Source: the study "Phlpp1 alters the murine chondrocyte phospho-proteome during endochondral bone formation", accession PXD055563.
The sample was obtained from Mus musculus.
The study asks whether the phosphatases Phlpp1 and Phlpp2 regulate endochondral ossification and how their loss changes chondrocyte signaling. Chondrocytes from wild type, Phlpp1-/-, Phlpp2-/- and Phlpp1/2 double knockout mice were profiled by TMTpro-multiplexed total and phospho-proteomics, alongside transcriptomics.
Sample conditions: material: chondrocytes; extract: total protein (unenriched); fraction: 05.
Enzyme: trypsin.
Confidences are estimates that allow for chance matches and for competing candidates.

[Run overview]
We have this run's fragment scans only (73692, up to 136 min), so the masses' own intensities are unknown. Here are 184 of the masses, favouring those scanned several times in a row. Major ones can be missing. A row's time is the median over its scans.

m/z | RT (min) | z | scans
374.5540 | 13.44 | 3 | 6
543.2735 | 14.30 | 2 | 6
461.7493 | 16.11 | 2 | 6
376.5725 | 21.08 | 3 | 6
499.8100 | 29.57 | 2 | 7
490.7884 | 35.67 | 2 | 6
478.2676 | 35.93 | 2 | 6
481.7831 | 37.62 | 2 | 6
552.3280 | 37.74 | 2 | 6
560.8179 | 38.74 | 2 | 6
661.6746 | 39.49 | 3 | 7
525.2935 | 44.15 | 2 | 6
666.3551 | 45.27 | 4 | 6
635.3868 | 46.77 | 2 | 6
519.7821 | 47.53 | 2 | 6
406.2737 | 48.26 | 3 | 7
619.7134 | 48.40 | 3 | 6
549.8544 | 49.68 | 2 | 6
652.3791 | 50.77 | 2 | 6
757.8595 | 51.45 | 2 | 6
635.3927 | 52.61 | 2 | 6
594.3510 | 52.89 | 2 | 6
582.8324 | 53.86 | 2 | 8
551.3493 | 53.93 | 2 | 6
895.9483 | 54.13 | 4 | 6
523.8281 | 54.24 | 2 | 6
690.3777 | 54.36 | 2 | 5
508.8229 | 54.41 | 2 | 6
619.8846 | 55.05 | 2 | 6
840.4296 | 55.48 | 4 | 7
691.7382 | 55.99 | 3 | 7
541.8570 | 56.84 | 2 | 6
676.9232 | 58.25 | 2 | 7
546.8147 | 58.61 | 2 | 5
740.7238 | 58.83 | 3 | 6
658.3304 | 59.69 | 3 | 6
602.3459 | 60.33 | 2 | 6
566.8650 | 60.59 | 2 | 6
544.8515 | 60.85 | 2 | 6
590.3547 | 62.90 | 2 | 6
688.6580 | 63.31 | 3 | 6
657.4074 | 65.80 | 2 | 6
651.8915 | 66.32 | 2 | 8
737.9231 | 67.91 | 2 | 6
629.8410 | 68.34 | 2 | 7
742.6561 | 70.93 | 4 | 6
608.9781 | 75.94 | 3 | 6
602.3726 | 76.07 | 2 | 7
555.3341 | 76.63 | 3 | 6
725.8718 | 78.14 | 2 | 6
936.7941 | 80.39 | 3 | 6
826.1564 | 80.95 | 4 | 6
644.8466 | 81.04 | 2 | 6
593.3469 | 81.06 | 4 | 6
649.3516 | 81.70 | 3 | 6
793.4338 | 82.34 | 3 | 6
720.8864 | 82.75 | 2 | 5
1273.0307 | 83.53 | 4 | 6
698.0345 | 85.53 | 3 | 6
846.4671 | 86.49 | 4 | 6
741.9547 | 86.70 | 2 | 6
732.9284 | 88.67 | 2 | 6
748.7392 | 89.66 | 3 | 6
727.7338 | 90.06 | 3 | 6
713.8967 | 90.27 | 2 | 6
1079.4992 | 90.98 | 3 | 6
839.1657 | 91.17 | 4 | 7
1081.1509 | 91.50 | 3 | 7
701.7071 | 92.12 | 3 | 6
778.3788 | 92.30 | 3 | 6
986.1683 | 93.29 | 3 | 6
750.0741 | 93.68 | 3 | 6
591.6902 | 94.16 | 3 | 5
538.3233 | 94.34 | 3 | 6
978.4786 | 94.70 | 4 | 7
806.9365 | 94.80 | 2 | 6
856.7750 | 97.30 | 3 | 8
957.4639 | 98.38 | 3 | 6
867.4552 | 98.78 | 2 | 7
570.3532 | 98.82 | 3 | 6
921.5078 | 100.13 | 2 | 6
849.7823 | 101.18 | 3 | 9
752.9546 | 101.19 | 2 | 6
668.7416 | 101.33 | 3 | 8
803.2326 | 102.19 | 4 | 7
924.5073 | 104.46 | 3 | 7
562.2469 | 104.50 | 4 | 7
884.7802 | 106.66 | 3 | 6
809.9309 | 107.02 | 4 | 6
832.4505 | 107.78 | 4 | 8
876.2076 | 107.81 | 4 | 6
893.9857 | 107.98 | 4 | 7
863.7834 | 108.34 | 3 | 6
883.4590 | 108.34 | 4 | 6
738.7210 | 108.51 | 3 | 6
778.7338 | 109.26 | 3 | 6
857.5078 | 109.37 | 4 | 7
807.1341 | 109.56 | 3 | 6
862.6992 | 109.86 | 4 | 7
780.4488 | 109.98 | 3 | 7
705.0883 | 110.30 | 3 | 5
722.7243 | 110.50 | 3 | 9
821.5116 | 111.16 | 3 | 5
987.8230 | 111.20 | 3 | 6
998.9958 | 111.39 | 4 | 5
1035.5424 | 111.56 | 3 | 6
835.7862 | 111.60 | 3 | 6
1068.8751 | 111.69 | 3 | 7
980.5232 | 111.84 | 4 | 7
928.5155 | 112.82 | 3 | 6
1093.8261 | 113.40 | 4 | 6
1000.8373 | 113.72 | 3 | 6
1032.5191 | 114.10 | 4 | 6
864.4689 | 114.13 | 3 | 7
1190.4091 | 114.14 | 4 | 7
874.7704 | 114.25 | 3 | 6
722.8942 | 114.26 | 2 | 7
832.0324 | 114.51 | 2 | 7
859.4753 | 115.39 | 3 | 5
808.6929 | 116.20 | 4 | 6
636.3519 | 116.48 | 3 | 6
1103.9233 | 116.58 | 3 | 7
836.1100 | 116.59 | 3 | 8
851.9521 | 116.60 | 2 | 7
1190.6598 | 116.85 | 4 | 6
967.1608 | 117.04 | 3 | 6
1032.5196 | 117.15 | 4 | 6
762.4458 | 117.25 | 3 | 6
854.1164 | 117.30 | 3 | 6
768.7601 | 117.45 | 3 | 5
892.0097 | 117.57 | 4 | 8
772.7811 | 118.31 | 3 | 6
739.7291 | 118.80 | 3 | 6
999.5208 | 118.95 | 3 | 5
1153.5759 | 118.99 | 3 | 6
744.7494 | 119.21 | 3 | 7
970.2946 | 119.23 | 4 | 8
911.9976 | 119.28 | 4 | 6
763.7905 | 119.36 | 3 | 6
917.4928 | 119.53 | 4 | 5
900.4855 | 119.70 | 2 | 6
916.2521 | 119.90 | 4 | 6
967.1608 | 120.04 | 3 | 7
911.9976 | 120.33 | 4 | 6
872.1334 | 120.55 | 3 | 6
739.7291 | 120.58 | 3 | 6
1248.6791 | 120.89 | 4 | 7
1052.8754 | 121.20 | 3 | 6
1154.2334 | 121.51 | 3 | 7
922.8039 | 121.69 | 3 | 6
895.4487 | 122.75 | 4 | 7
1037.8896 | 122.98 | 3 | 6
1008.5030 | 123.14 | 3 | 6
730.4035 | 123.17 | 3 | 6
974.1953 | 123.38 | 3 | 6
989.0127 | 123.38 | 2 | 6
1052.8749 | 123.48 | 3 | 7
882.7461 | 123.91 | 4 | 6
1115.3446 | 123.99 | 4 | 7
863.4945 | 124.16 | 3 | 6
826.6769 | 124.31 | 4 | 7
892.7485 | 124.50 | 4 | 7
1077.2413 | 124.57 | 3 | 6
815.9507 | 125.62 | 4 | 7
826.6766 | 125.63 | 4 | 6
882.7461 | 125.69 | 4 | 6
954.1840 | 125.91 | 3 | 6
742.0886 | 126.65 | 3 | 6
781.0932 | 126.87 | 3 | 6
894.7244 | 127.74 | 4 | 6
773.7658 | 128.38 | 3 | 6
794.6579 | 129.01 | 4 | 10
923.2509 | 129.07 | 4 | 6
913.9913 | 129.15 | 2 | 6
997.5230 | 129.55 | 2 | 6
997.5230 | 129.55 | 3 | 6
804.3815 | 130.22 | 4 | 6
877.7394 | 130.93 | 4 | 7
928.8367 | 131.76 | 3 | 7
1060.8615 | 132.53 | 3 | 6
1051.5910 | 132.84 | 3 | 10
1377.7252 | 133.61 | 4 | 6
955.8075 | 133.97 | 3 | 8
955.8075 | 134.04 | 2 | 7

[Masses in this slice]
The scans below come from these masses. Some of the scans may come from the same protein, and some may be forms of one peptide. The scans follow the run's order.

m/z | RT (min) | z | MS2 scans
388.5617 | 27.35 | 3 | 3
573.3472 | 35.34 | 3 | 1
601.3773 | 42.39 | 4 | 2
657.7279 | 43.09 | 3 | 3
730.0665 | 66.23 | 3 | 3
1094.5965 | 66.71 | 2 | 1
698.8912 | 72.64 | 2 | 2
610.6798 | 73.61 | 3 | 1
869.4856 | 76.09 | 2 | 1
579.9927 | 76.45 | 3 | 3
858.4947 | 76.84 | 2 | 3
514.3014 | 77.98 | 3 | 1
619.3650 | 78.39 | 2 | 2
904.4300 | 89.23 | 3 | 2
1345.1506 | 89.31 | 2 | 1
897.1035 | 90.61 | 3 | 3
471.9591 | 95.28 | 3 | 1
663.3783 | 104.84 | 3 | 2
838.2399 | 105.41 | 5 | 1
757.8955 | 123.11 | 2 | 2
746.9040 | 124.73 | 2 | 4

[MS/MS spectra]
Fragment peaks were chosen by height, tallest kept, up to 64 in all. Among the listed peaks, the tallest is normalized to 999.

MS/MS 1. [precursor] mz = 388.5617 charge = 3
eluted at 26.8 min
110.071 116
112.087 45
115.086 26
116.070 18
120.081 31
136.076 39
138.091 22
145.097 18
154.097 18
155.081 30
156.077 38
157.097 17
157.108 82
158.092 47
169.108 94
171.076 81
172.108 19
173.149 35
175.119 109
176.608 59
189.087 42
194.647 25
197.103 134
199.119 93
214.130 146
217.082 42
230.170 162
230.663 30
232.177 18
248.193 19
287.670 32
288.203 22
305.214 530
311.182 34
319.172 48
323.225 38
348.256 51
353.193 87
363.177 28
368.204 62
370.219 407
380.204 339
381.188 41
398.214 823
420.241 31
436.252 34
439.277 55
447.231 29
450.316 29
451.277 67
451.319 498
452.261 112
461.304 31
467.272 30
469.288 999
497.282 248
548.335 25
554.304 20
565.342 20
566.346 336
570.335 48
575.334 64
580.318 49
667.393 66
Peak assignments: 112.087 imm(R-NH3) | 197.103 b2-NH3 | 214.130 b2 | 305.214 intact tag | 311.182 b3 | 370.219 a4 | 380.204 b4-H2O | 381.188 b4-NH3 | 398.214 b4 | 451.319 y1 | 469.288 a5 | 497.282 b5 | 548.335 y2-H2O | 566.346 y2 | 580.318 b6-H2O | 667.393 y3
Best candidate: RGPSVTDK(tmtpro)
Chance of being right: 99%
Runners-up: n/a

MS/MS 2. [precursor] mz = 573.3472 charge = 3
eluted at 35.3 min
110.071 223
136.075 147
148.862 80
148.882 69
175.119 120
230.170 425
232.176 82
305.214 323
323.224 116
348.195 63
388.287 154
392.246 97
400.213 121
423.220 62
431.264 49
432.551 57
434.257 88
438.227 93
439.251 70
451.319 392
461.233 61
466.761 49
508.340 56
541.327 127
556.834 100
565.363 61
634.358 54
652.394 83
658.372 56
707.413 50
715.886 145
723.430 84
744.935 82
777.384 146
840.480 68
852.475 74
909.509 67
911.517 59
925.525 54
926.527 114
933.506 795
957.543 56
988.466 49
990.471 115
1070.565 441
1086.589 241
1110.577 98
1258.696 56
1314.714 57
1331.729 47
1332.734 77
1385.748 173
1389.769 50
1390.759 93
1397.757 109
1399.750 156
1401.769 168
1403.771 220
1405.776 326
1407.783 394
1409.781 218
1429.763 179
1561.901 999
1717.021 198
Peak assignments: 305.214 intact tag | 434.257 b1 | 451.319 y1 | 565.363 y2 | 634.358 b6(2+) | 652.394 y3 | 723.430 y4 | 852.475 y5
Best candidate: (tmtpro)-EK(tmtpro)EASNK(tmtpro)
Chance of being right: 90%
Runners-up: n/a

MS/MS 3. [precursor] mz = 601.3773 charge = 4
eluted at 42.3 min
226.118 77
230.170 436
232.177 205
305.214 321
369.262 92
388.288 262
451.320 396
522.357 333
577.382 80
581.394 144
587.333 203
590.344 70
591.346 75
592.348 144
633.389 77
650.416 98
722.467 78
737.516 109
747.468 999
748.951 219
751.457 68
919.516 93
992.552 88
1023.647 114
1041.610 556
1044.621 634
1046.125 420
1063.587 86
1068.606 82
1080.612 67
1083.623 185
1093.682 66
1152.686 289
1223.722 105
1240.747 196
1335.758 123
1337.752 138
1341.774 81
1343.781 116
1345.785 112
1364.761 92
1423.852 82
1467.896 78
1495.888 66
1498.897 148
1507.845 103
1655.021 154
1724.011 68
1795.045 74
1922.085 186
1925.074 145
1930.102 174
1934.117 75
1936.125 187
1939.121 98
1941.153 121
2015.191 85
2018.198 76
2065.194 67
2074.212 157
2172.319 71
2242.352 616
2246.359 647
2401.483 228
Peak assignments: 305.214 intact tag | 369.262 b1(2+) | 451.320 y1 | 522.357 y2 | 633.389 y3-NH3 | 650.416 y3 | 737.516 b1 | 747.468 y4 | 1023.647 b5 | 1152.686 b6 | 1223.722 b7
Best candidate: (tmtpro)-K(tmtpro)AASGEAK(tmtpro)PQAK(tmtpro)
Chance of being right: 99%
Runners-up: n/a

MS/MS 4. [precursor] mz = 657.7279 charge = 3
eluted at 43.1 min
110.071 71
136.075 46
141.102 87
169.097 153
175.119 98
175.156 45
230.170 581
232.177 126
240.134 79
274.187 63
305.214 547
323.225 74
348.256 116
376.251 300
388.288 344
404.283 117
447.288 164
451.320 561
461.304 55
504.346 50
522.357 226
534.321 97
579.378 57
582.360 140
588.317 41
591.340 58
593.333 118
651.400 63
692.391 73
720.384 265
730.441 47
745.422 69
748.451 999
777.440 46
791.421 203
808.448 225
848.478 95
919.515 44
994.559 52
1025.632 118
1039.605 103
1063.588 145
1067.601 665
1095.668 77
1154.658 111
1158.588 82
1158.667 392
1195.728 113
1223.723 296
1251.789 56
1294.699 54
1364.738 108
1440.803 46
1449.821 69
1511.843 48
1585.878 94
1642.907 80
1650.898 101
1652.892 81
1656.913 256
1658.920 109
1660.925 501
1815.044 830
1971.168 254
Peak assignments: 305.214 intact tag | 348.256 a1 | 376.251 b1 | 447.288 b2 | 451.320 y1 | 504.346 y2-H2O | 522.357 y2 | 534.321 b3 | 591.340 b4 | 651.400 y3 | 692.391 a5 | 720.384 b5 | 730.441 y4-H2O | 748.451 y4 | 791.421 b6 | 1195.728 a7 | 1223.723 b7 | 1251.789 y6 | 1449.821 b9 | 1971.168 prec
Best candidate: (tmtpro)-AASGEAK(tmtpro)PQ(deam)AK(tmtpro)
Chance of being right: 99%
Runners-up: n/a

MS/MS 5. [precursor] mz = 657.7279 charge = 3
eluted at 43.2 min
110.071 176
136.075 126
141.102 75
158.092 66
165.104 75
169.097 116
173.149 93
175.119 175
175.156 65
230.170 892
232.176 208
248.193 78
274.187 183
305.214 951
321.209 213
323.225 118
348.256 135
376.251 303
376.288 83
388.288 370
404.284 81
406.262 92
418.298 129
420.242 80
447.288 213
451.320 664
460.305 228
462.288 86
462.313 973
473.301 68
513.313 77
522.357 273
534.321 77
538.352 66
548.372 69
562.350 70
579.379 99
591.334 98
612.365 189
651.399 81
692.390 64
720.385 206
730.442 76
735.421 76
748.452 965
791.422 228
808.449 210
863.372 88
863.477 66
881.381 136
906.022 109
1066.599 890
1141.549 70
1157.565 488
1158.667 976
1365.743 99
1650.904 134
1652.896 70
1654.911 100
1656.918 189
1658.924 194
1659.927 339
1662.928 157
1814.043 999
The same precursor as scan 4 and at about the same time. The peaks in common include scan 4's b2, b3, b5, b6, y1, y2, y3 and y4.
Peak assignments: 305.214 intact tag | 348.256 a1 | 376.251 b1 | 447.288 b2 | 451.320 y1 | 522.357 y2 | 534.321 b3 | 612.365 b7(2+) | 651.399 y3 | 692.390 a5 | 720.385 b5 | 730.442 y4-H2O | 748.452 y4 | 791.422 b6
Best candidate: (tmtpro)-AASGEAK(tmtpro)PQ(deam)AK(tmtpro)
Chance of being right: 99%
Runners-up: n/a

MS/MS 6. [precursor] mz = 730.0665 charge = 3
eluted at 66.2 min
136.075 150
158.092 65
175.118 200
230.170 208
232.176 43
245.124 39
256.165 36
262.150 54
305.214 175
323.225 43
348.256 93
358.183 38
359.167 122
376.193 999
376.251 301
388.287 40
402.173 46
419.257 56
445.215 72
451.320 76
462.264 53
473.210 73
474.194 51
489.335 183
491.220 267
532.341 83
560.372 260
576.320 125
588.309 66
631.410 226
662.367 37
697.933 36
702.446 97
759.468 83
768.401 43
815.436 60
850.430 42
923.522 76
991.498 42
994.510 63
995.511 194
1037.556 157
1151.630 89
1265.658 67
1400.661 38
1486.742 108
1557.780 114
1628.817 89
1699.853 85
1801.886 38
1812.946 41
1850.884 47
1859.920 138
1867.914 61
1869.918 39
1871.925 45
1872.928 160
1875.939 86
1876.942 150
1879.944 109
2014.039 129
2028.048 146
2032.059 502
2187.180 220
Peak assignments: 136.075 imm(Y) | 158.092 y1-NH3 | 175.118 y1 | 245.124 y2-NH3 | 256.165 internal-LAA | 262.150 y2 | 305.214 intact tag | 348.256 a1 | 358.183 y3-H2O | 359.167 y3-NH3 | 376.193 y3 | 376.251 b1 | 462.264 y5(2+) | 473.210 y4-H2O | 474.194 y4-NH3 | 489.335 b2 | 491.220 y4 | 560.372 b3 | 576.320 y7(2+) | 631.410 b4 | 702.446 b5 | 759.468 b6 | 850.430 y13(2+) | 923.522 y5 | 1037.556 b8 | 1151.630 y7 | 1265.658 b10 | 1486.742 y10 | 1557.780 y11 | 1628.817 y12 | 1699.853 y13 | 1812.946 y14
Best candidate: (tmtpro)-ALAAAGYDVEK(tmtpro)N(deam)NSR
Chance of being right: 99%
Runners-up: n/a

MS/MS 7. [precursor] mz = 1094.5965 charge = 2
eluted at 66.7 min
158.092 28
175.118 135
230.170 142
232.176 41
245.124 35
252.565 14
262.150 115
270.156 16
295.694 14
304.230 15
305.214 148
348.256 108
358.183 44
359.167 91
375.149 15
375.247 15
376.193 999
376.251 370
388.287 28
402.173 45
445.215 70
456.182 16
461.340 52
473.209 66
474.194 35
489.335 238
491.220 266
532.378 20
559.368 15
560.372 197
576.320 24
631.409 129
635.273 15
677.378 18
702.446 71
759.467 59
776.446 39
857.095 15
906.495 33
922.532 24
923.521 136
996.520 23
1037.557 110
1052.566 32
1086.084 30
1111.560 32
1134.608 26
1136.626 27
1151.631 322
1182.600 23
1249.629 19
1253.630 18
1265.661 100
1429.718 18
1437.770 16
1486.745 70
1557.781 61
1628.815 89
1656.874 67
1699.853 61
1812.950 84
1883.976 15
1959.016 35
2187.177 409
The same neutral mass as scan 6, in a different charge state and at about the same time. Recurring here: scan 6's y5, y7, y7(2+), y10, y11, y12, y13 and y14.
Peak assignments: 158.092 y1-NH3 | 175.118 y1 | 245.124 y2-NH3 | 262.150 y2 | 305.214 intact tag | 348.256 a1 | 358.183 y3-H2O | 359.167 y3-NH3 | 376.193 y3 | 376.251 b1 | 461.340 a2 | 473.209 y4-H2O | 474.194 y4-NH3 | 489.335 b2 | 491.220 y4 | 532.378 a3 | 560.372 b3 | 576.320 y7(2+) | 631.409 b4 | 677.378 internal-EK(tmtpro)N(deam) | 702.446 b5 | 759.467 b6 | 776.446 internal-DVEK(tmtpro) | 906.495 y5-NH3 | 922.532 b7 | 923.521 y5 | 1037.557 b8 | 1052.566 y6 | 1086.084 prec-NH3(2+) | 1134.608 y7-NH3 | 1136.626 b9 | 1151.631 y7 | 1249.629 y8-NH3 | 1265.661 b10 | 1429.718 y9 | 1486.745 y10 | 1557.781 y11 | 1628.815 y12 | 1699.853 y13 | 1812.950 y14
Best candidate: (tmtpro)-ALAAAGYDVEK(tmtpro)N(deam)NSR
Chance of being right: 99%
Runners-up: n/a

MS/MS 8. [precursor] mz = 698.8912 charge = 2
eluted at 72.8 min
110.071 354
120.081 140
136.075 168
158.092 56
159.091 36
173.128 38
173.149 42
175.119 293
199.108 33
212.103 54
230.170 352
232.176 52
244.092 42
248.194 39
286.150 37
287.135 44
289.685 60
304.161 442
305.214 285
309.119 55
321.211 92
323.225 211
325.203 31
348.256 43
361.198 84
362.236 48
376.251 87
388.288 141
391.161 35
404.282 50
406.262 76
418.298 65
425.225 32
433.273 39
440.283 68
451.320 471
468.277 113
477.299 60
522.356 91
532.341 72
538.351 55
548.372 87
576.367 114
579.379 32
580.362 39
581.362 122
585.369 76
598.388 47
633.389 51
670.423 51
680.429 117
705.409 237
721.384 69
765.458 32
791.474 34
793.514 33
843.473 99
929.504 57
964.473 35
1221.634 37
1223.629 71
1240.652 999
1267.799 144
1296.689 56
Peak assignments: 136.075 imm(Y) | 158.092 y1-NH3 | 175.119 y1 | 286.150 y2-H2O | 287.135 y2-NH3 | 304.161 y2 | 305.214 intact tag | 440.283 a1 | 468.277 b1 | 581.362 b2 | 680.429 b3 | 793.514 b4 | 929.504 y8
Best candidate: (tmtpro)-YLVIQGDER
Chance of being right: 99%
Runners-up: n/a

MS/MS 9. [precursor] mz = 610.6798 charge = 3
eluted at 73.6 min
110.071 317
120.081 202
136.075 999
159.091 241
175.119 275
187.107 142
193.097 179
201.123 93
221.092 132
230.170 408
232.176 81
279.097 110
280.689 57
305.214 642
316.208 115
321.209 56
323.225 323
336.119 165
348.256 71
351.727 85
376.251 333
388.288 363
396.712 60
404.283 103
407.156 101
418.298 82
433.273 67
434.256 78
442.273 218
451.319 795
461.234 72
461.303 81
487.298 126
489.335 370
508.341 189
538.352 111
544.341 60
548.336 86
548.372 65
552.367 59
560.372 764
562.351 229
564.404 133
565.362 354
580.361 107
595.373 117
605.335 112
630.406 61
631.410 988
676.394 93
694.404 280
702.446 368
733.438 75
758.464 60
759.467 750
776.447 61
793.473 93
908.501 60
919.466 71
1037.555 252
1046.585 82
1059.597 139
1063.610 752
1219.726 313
Compared with scan 6, the neutral mass is about 358.16 Da lighter. Recurring here: scan 6's b1, b2, b3, b4, b5, b6 and b8. Moved by the same mass: scan 6's y5 to 565.362 (y2 here), y7 to 793.473 (y4 here).
Peak assignments: 136.075 imm(Y) | 193.097 internal-GY-CO | 221.092 internal-GY | 279.097 internal-YD | 305.214 intact tag | 336.119 internal-GYD | 348.256 a1 | 376.251 b1 | 407.156 internal-AGYD | 489.335 b2 | 544.341 internal-EK(tmtpro)-H2O | 548.336 y2-NH3 | 560.372 b3 | 562.351 internal-EK(tmtpro) | 565.362 y2 | 631.410 b4 | 676.394 y3-H2O | 694.404 y3 | 702.446 b5 | 759.467 b6 | 776.447 y4-NH3 | 793.473 y4 | 908.501 y5 | 1037.555 b8
Best candidate: (tmtpro)-ALAAAGYDVEK(tmtpro)N
Chance of being right: 99%
Runners-up: n/a

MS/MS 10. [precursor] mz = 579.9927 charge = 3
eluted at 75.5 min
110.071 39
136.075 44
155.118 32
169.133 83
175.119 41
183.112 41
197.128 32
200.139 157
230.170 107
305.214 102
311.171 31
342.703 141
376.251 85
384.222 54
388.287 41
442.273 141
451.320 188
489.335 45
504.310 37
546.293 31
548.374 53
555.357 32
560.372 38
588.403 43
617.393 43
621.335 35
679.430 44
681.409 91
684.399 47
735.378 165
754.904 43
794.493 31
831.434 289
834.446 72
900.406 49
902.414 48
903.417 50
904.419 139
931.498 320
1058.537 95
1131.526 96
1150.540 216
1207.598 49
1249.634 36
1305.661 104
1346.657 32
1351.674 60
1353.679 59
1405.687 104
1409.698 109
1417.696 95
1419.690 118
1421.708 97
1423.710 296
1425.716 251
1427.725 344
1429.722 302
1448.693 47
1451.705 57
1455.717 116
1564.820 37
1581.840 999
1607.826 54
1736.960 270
Peak assignments: 136.075 imm(Y) | 305.214 intact tag | 376.251 b1 | 451.320 y1 | 489.335 b2 | 560.372 b3 | 1249.634 y9
Best candidate: (tmtpro)-ALAAAGYDVEK(tmtpro) + a sodium ion in place of a proton (+21.982 Da) (site open)
Chance of being right: 25%
Runners-up: n/a

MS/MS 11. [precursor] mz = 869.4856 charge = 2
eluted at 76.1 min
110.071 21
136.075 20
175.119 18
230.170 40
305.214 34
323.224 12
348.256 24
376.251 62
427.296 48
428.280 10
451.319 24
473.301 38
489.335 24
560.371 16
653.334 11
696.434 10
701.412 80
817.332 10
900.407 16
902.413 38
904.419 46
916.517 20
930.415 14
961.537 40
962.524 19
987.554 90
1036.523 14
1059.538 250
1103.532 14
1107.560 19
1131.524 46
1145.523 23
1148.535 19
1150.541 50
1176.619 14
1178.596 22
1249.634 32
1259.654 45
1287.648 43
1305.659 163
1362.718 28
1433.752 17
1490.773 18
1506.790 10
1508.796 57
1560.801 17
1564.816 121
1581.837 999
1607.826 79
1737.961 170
Against scan 9, the neutral mass is about 92.06 Da lighter. Recurring here: that scan's b1, b2 and b3.
Peak assignments: 136.075 imm(Y) | 305.214 intact tag | 348.256 a1 | 376.251 b1 | 451.319 y1 | 489.335 b2 | 560.371 b3 | 1036.523 y6 | 1059.538 b8 | 1107.560 y7 | 1178.596 y8 | 1249.634 y9 | 1259.654 a10 | 1287.648 b10 | 1362.718 y10 | 1737.961 prec
Best candidate: (tmtpro)-ALAAAGYDVEK(tmtpro) with a sodium ion in place of a proton (+21.982 Da) (unlocalised)
Chance of being right: 90%
Runners-up: n/a

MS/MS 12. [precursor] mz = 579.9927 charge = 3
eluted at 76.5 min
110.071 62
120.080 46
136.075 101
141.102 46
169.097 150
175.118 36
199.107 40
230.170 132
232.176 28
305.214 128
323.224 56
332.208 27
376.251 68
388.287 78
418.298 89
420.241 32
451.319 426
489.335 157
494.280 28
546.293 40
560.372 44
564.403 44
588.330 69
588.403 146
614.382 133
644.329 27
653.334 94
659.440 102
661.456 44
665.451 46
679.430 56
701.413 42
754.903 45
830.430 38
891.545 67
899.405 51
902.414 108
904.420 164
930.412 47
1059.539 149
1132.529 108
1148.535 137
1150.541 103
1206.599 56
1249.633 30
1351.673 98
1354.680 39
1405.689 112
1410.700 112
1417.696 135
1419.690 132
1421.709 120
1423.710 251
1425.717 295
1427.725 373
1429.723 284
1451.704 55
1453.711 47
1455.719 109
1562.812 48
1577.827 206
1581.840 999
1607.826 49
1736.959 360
Peak assignments: 136.075 imm(Y) | 305.214 intact tag | 376.251 b1 | 451.319 y1 | 489.335 b2 | 560.372 b3 | 679.430 y3 | 1059.539 b8 | 1249.633 y9
Best candidate: (tmtpro)-ALAAAGYDVEK(tmtpro) with a sodium ion in place of a proton (+21.982 Da) (unlocalised)
Chance of being right: 40%
Runners-up: n/a

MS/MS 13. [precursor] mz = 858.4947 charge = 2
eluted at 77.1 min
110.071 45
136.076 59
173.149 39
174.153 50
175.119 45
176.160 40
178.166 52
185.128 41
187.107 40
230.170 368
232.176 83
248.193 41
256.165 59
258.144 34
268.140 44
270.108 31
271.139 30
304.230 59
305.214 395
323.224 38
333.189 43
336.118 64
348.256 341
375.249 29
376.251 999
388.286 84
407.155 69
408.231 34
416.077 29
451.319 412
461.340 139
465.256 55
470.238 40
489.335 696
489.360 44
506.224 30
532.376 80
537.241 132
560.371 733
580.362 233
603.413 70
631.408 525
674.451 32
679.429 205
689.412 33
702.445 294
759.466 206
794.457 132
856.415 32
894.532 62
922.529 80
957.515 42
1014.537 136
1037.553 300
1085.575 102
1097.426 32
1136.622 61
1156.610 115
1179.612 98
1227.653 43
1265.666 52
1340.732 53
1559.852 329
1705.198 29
Compared with scan 11, the neutral mass is about 21.98 Da lighter. The peaks in common include that scan's b1, b2, b3 and y1. Moved by the same mass: scan 11's b8 to 1037.553, b10 to 1265.666, y6 to 1014.537, y7 to 1085.575, y8 to 1156.610.
Peak assignments: 136.076 imm(Y) | 185.128 internal-LA | 256.165 internal-LAA | 271.139 internal-AAAG | 305.214 intact tag | 336.118 internal-GYD | 348.256 a1 | 376.251 b1 | 407.155 internal-AGYD | 451.319 y1 | 461.340 a2 | 489.335 b2 | 532.376 a3 | 560.371 b3 | 580.362 y2 | 603.413 a4 | 631.408 b4 | 674.451 a5 | 679.429 y3 | 702.445 b5 | 759.466 b6 | 794.457 y4 | 894.532 a7 | 922.529 b7 | 957.515 y5 | 1014.537 y6 | 1037.553 b8 | 1085.575 y7 | 1136.622 b9 | 1156.610 y8 | 1227.653 y9 | 1265.666 b10 | 1340.732 y10
Best candidate: (tmtpro)-ALAAAGYDVEK(tmtpro)
Chance of being right: 99%
Runners-up: n/a

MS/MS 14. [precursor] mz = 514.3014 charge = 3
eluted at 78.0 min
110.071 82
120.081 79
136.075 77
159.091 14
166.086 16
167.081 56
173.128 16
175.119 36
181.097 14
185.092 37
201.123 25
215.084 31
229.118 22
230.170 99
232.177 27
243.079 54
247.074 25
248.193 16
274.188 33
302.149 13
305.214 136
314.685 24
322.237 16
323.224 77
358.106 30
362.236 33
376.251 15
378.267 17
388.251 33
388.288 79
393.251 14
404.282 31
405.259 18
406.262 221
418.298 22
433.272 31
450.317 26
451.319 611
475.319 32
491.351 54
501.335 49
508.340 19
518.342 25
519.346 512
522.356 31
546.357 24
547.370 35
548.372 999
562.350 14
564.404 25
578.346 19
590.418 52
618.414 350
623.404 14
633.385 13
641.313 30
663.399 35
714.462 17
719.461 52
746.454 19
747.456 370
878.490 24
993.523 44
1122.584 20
Peak assignments: 201.123 internal-VE-CO | 229.118 internal-VE | 247.074 internal-MD | 305.214 intact tag | 378.267 a1 | 406.262 b1 | 451.319 y1 | 491.351 a2 | 501.335 b2-H2O | 519.346 b2 | 548.372 y2 | 590.418 a3 | 618.414 b3 | 663.399 y3 | 719.461 a4 | 747.456 b4 | 878.490 b5 | 993.523 b6
Best candidate: (tmtpro)-TLVEMDPK(tmtpro)
Chance of being right: 99%
Runners-up: n/a

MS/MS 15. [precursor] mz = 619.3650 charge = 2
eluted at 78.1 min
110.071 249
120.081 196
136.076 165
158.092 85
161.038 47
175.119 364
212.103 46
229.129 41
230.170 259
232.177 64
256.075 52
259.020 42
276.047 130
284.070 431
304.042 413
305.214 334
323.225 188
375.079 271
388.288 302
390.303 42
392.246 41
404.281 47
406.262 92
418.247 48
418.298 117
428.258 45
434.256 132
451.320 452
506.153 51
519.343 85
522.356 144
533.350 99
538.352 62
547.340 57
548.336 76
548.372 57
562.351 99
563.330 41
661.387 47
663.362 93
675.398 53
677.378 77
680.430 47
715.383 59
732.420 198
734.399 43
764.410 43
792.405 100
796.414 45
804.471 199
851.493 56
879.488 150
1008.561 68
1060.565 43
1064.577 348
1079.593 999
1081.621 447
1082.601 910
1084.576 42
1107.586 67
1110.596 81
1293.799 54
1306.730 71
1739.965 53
Peak assignments: 120.081 imm(F) | 158.092 y1-NH3 | 175.119 y1 | 229.129 y2-NH3 | 305.214 intact tag | 406.262 a1 | 434.256 b1 | 519.343 a2 | 547.340 b2 | 563.330 y5 | 675.398 b3 | 732.420 b4 | 804.471 y7 | 851.493 a5 | 879.488 b5
Best candidate: (tmtpro)-ELQGFIAR
Chance of being right: 99%
Runners-up: n/a

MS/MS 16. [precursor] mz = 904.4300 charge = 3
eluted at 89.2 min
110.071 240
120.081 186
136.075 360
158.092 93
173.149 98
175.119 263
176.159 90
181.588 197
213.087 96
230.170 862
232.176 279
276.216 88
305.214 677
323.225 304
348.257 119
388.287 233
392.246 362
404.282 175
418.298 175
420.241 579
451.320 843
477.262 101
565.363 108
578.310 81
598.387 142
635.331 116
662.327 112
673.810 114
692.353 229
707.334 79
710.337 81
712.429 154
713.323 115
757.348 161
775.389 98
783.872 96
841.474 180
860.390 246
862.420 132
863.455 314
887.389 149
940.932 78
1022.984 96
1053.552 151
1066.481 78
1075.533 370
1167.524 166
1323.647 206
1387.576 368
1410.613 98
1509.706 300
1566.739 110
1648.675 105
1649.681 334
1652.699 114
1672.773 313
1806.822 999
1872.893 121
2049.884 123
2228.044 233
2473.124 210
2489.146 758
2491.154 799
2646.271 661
Peak assignments: 120.081 imm(F) | 136.075 imm(Y) | 305.214 intact tag | 392.246 a1 | 420.241 b1 | 451.320 y1 | 477.262 b2 | 578.310 b3 | 598.387 y2 | 635.331 b4 | 662.327 y8(2+) | 692.353 b5 | 712.429 y3 | 775.389 b6-CH4SO | 862.420 b7-CH4SO | 863.455 y4 | 1075.533 y6 | 1323.647 y8 | 1509.706 y10 | 1672.773 y11 | 1872.893 y13 | 2049.884 b17-CH4SO | 2228.044 y18-CH4SO
Best candidate: (tmtpro)-DGTGGM(ox)SIYGETFPDENFK(tmtpro) plus a sodium ion in place of a proton (+21.982 Da), site not determined
Chance of being right: 90%
Runners-up: n/a

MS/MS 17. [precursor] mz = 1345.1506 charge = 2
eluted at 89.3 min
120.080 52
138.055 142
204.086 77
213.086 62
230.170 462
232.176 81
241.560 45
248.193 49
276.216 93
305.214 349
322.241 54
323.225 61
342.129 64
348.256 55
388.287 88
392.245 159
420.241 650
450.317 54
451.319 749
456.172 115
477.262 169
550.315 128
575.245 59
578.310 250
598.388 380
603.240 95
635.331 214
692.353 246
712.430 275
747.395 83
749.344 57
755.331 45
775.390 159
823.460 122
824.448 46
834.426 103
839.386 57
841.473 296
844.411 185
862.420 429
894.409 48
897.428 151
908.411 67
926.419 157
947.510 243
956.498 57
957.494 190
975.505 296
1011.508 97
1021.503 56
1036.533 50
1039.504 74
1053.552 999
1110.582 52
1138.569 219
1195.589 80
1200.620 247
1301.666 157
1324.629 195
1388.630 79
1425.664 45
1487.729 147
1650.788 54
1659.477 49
Compared with scan 16, this peptide measures about 21.98 Da lighter. Shared peaks include that scan's b1, b2, b3, b4, b5, y1, y2 and y3. Moved by the same mass: scan 16's y4 to 841.473, y6 to 1053.552, y8 to 1301.666, y10 to 1487.729, y11 to 1650.788.
Peak assignments: 120.080 imm(F) | 213.086 internal-PD | 305.214 intact tag | 342.129 internal-PDE | 392.245 a1 | 420.241 b1 | 451.319 y1 | 456.172 internal-PDEN | 477.262 b2 | 550.315 a3 | 578.310 b3 | 598.388 y2 | 603.240 internal-PDENF | 635.331 b4 | 692.353 b5 | 712.430 y3 | 775.390 b6-CH4SO | 823.460 y4-H2O | 824.448 y4-NH3 | 839.386 b6 | 841.473 y4 | 862.420 b7-CH4SO | 908.411 b7-H2O | 926.419 b7 | 956.498 y5 | 975.505 b8-CH4SO | 1011.508 a8 | 1036.533 y6-NH3 | 1039.504 b8 | 1053.552 y6 | 1138.569 b9-CH4SO | 1195.589 b10-CH4SO | 1200.620 y7 | 1301.666 y8 | 1324.629 b11-CH4SO | 1388.630 b11 | 1487.729 y10 | 1650.788 y11
Best candidate: (tmtpro)-DGTGGM(ox)SIYGETFPDENFK(tmtpro)
Chance of being right: 99%
Runners-up: n/a

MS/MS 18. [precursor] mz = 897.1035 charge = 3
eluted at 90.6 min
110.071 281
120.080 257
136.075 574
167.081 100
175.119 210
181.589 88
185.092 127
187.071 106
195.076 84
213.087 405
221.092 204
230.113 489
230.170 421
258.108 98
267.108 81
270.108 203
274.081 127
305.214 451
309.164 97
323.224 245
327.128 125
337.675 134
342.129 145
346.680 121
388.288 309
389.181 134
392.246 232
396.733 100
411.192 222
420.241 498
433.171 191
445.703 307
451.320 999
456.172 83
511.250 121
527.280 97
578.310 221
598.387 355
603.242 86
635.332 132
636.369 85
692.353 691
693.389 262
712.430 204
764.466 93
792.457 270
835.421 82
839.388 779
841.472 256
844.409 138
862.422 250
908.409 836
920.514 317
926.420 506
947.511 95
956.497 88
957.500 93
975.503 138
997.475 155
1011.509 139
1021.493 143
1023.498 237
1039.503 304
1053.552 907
The same neutral mass as scan 17, in a different charge state. The peaks in common include scan 17's b7, b8, y1, y2, y3, y4, y5 and y6.
Peak assignments: 120.080 imm(F) | 136.075 imm(Y) | 185.092 internal-PD-CO | 187.071 internal-GE | 213.087 internal-PD | 221.092 internal-YG | 305.214 intact tag | 342.129 internal-PDE | 392.246 a1 | 420.241 b1 | 451.320 y1 | 456.172 internal-PDEN | 527.280 y6(2+) | 578.310 b3 | 598.387 y2 | 603.242 internal-PDENF | 635.332 b4 | 692.353 b5 | 712.430 y3 | 839.388 b6 | 841.472 y4 | 862.422 b7-CH4SO | 908.409 b7-H2O | 926.420 b7 | 956.497 y5 | 957.500 y5 iso1 | 975.503 b8-CH4SO | 1011.509 a8 | 1021.493 b8-H2O | 1039.503 b8 | 1053.552 y6
Best candidate: (tmtpro)-DGTGGM(ox)SIYGETFPDENFK(tmtpro)
Chance of being right: 99%
Runners-up: n/a

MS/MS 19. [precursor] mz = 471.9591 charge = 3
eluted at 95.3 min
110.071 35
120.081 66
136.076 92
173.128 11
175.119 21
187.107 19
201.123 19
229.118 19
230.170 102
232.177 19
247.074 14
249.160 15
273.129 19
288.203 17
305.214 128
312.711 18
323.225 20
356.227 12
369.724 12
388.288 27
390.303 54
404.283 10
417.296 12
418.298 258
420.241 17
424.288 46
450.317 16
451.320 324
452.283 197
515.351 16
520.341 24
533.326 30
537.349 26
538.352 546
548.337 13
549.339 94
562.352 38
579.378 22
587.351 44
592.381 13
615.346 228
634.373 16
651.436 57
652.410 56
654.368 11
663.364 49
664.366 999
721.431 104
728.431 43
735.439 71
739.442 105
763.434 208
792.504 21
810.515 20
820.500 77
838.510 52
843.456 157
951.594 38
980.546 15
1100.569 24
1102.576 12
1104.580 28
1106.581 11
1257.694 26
Peak assignments: 173.128 internal-IS-CO | 201.123 internal-IS | 247.074 internal-MD | 305.214 intact tag | 390.303 a1 | 418.298 b1 | 451.320 y1 | 520.341 y2-H2O | 538.352 y2 | 549.339 b2 | 651.436 y3 | 664.366 b3 | 735.439 a4 | 763.434 b4
Best candidate: (tmtpro)-LMDVISK(tmtpro)
Chance of being right: 98%
Runners-up: n/a

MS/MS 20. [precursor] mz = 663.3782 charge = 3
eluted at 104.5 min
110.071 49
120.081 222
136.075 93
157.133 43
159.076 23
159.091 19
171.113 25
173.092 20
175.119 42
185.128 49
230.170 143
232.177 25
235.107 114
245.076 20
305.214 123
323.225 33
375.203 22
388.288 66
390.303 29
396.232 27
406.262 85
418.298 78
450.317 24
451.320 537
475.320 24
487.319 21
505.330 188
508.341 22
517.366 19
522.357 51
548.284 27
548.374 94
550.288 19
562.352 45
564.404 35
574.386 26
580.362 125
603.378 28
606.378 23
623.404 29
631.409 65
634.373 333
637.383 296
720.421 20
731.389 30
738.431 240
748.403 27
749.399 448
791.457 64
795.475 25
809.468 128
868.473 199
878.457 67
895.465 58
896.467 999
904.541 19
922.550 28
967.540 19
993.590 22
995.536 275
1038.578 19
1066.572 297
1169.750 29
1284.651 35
Peak assignments: 120.081 imm(F) | 157.133 internal-AL-CO | 159.076 internal-TG | 171.113 internal-VA | 173.092 internal-AT | 185.128 internal-AL | 245.076 internal-EN(deam) | 305.214 intact tag | 396.232 y5-H2O(2+) | 406.262 b1 | 451.320 y1 | 487.319 b2-H2O | 505.330 b2 | 562.352 y2-H2O | 580.362 y2 | 606.378 a3 | 634.373 b3 | 637.383 y3 | 720.421 y4-H2O | 731.389 b4-H2O | 738.431 y4 | 749.399 b4 | 791.457 y5-H2O | 809.468 y5 | 868.473 a5 | 878.457 b5-H2O | 896.467 b5 | 904.541 y6-H2O | 922.550 y6 | 967.540 a6 | 993.590 y7 | 995.536 b6 | 1038.578 a7 | 1066.572 b7
Best candidate: (tmtpro)-TVEN(deam)FVALATGEK(tmtpro)
Chance of being right: 99%
Runners-up: n/a

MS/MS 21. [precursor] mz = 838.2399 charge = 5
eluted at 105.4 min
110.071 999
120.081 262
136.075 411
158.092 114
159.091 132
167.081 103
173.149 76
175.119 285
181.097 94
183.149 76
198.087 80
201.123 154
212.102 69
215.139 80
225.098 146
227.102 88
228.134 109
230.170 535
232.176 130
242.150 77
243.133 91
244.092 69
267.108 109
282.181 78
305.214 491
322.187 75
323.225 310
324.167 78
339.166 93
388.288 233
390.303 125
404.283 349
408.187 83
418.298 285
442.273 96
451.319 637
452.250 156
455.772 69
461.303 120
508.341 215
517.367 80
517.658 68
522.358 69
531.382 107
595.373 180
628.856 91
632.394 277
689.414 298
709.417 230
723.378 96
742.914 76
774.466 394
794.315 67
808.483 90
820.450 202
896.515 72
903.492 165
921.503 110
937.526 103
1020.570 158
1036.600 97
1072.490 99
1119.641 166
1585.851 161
Peak assignments: 110.071 imm(H) | 305.214 intact tag | 324.167 internal-VHS | 404.283 b1 | 451.319 y1 | 508.341 y2 | 517.367 b2 | 595.373 y3 | 628.856 b9(2+) | 632.394 b3 | 689.414 b4 | 709.417 y4 | 808.483 y5 | 820.450 b5 | 903.492 b6-H2O | 921.503 b6 | 1020.570 b7 | 1119.641 b8 | 1585.851 b12
Best candidate: (tmtpro)-VLDGMTVVHSIELQATDGHDRPLTDC(cam)TIVNSGK(tmtpro)
Chance of being right: 90%
Runners-up: n/a

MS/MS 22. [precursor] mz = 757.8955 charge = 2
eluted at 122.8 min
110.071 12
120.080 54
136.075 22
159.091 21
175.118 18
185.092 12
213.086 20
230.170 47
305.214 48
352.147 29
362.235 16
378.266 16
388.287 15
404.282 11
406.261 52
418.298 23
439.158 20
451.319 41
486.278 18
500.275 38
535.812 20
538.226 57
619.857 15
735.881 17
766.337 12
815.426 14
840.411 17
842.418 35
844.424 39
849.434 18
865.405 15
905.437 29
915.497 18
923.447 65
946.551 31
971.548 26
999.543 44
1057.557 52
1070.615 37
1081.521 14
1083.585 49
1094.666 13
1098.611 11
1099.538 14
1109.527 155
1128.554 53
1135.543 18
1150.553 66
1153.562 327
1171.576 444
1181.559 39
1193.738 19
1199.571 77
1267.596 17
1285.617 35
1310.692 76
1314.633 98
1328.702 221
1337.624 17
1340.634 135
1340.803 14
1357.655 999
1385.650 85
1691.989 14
Peak assignments: 120.080 imm(F) | 159.091 imm(W) | 305.214 intact tag | 378.266 a1 | 406.261 b1 | 766.337 y6 | 865.405 y7 | 971.548 a6 | 999.543 b6 | 1070.615 a7 | 1098.611 b7 | 1109.527 y9 | 1310.692 b9
Best candidate: (tmtpro)-TPFVVEVPDW with a sodium ion in place of a proton (+21.982 Da); the site is not settled
Chance of being right: 40%
Runners-up: n/a

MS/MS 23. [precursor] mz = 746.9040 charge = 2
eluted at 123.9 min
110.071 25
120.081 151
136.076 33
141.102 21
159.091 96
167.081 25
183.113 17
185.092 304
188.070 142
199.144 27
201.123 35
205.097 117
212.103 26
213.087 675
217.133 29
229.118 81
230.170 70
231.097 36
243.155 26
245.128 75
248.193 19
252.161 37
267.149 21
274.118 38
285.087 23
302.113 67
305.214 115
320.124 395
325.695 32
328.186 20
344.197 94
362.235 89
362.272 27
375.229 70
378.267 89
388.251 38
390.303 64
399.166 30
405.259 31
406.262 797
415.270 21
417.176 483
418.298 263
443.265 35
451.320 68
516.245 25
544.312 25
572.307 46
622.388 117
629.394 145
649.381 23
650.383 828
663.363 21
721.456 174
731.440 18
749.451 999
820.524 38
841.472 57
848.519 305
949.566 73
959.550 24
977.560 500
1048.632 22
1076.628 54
Peak assignments: 120.081 imm(F) | 159.091 imm(W) | 185.092 internal-PD-CO | 199.144 internal-VV | 201.123 internal-VE-CO | 205.097 y1 | 213.087 internal-PD | 217.133 internal-PF-CO | 229.118 internal-VE | 245.128 internal-PF | 302.113 y2-H2O | 305.214 intact tag | 320.124 y2 | 328.186 internal-VVE | 344.197 internal-PFV | 378.267 a1 | 399.166 y3-H2O | 406.262 b1 | 417.176 y3 | 443.265 internal-PFVV | 516.245 y4 | 572.307 internal-PFVVE | 622.388 a3 | 650.383 b3 | 721.456 a4 | 731.440 b4-H2O | 749.451 b4 | 820.524 a5 | 848.519 b5 | 949.566 a6 | 959.550 b6-H2O | 977.560 b6 | 1048.632 a7 | 1076.628 b7
Best candidate: (tmtpro)-TPFVVEVPDW
Chance of being right: 99%
Runners-up: n/a

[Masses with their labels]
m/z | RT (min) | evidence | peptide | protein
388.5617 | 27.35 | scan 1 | RGPSVTDK(tmtpro) | Ppic
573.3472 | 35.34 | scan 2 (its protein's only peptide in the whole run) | (tmtpro)-EK(tmtpro)EASNK(tmtpro) | Ocrl (rests on one peptide)
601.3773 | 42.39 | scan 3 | (tmtpro)-K(tmtpro)AASGEAK(tmtpro)PQAK(tmtpro) | H1-2
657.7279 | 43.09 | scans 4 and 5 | (tmtpro)-AASGEAK(tmtpro)PQ(deam)AK(tmtpro) | H1-2
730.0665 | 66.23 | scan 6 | (tmtpro)-ALAAAGYDVEK(tmtpro)N(deam)NSR | H1-2 (or a close relative)
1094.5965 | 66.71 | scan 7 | (tmtpro)-ALAAAGYDVEK(tmtpro)N(deam)NSR | H1-2 (or a close relative)
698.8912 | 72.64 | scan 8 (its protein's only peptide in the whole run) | (tmtpro)-YLVIQGDER | Egfr (rests on one peptide)
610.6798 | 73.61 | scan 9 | (tmtpro)-ALAAAGYDVEK(tmtpro)N | H1-2 (or a close relative)
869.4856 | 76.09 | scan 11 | (tmtpro)-ALAAAGYDVEK(tmtpro) plus a sodium ion in place of a proton (+21.982 Da), site not determined | H1-2 (or a close relative)
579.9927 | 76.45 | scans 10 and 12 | (tmtpro)-ALAAAGYDVEK(tmtpro) + a sodium ion in place of a proton (+21.982 Da) (site open) (only a guess) | H1-2 (or a close relative), if the peptide is right
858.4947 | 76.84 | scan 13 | (tmtpro)-ALAAAGYDVEK(tmtpro) | H1-2 (or a close relative)
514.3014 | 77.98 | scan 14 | (tmtpro)-TLVEMDPK(tmtpro) | Klhdc4
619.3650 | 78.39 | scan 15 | (tmtpro)-ELQGFIAR | Cog5
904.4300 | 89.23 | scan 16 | (tmtpro)-DGTGGM(ox)SIYGETFPDENFK(tmtpro) with a sodium ion in place of a proton (+21.982 Da); the site is not settled | Ppic
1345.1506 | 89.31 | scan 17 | (tmtpro)-DGTGGM(ox)SIYGETFPDENFK(tmtpro) | Ppic
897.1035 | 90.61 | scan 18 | (tmtpro)-DGTGGM(ox)SIYGETFPDENFK(tmtpro) | Ppic
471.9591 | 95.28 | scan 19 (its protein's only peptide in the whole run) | (tmtpro)-LMDVISK(tmtpro) | Hexosyltransferase (Q80TE1) (rests on one peptide)
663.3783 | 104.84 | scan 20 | (tmtpro)-TVEN(deam)FVALATGEK(tmtpro) | Ppic
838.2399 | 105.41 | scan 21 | (tmtpro)-VLDGMTVVHSIELQATDGHDRPLTDC(cam)TIVNSGK(tmtpro) | Ppic
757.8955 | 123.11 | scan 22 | (tmtpro)-TPFVVEVPDW plus a sodium ion in place of a proton (+21.982 Da), site not determined (only a guess) | Ppic, if the peptide is right
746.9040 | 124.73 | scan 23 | (tmtpro)-TPFVVEVPDW | Ppic

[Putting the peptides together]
- Scans 1, 16, 17, 18, 20, 21 and 23: 5 peptides of Peptidyl-prolyl cis-trans isomerase C (Ppic, P30412). These scans cover residues 32-39, 66-78, 105-123, 166-198 and 203-212 of its 212 residues. Scan 22 may belong here too.
- Scans 3, 4, 5, 6, 7, 9, 11 and 13: 5 peptides of Histone H1.2 (H1-2, P15864). These scans cover residues 65-79 and 110-121 of its 212 residues. 3 of the peptides could also come from a close relative. Scans 10 and 12 may belong here too.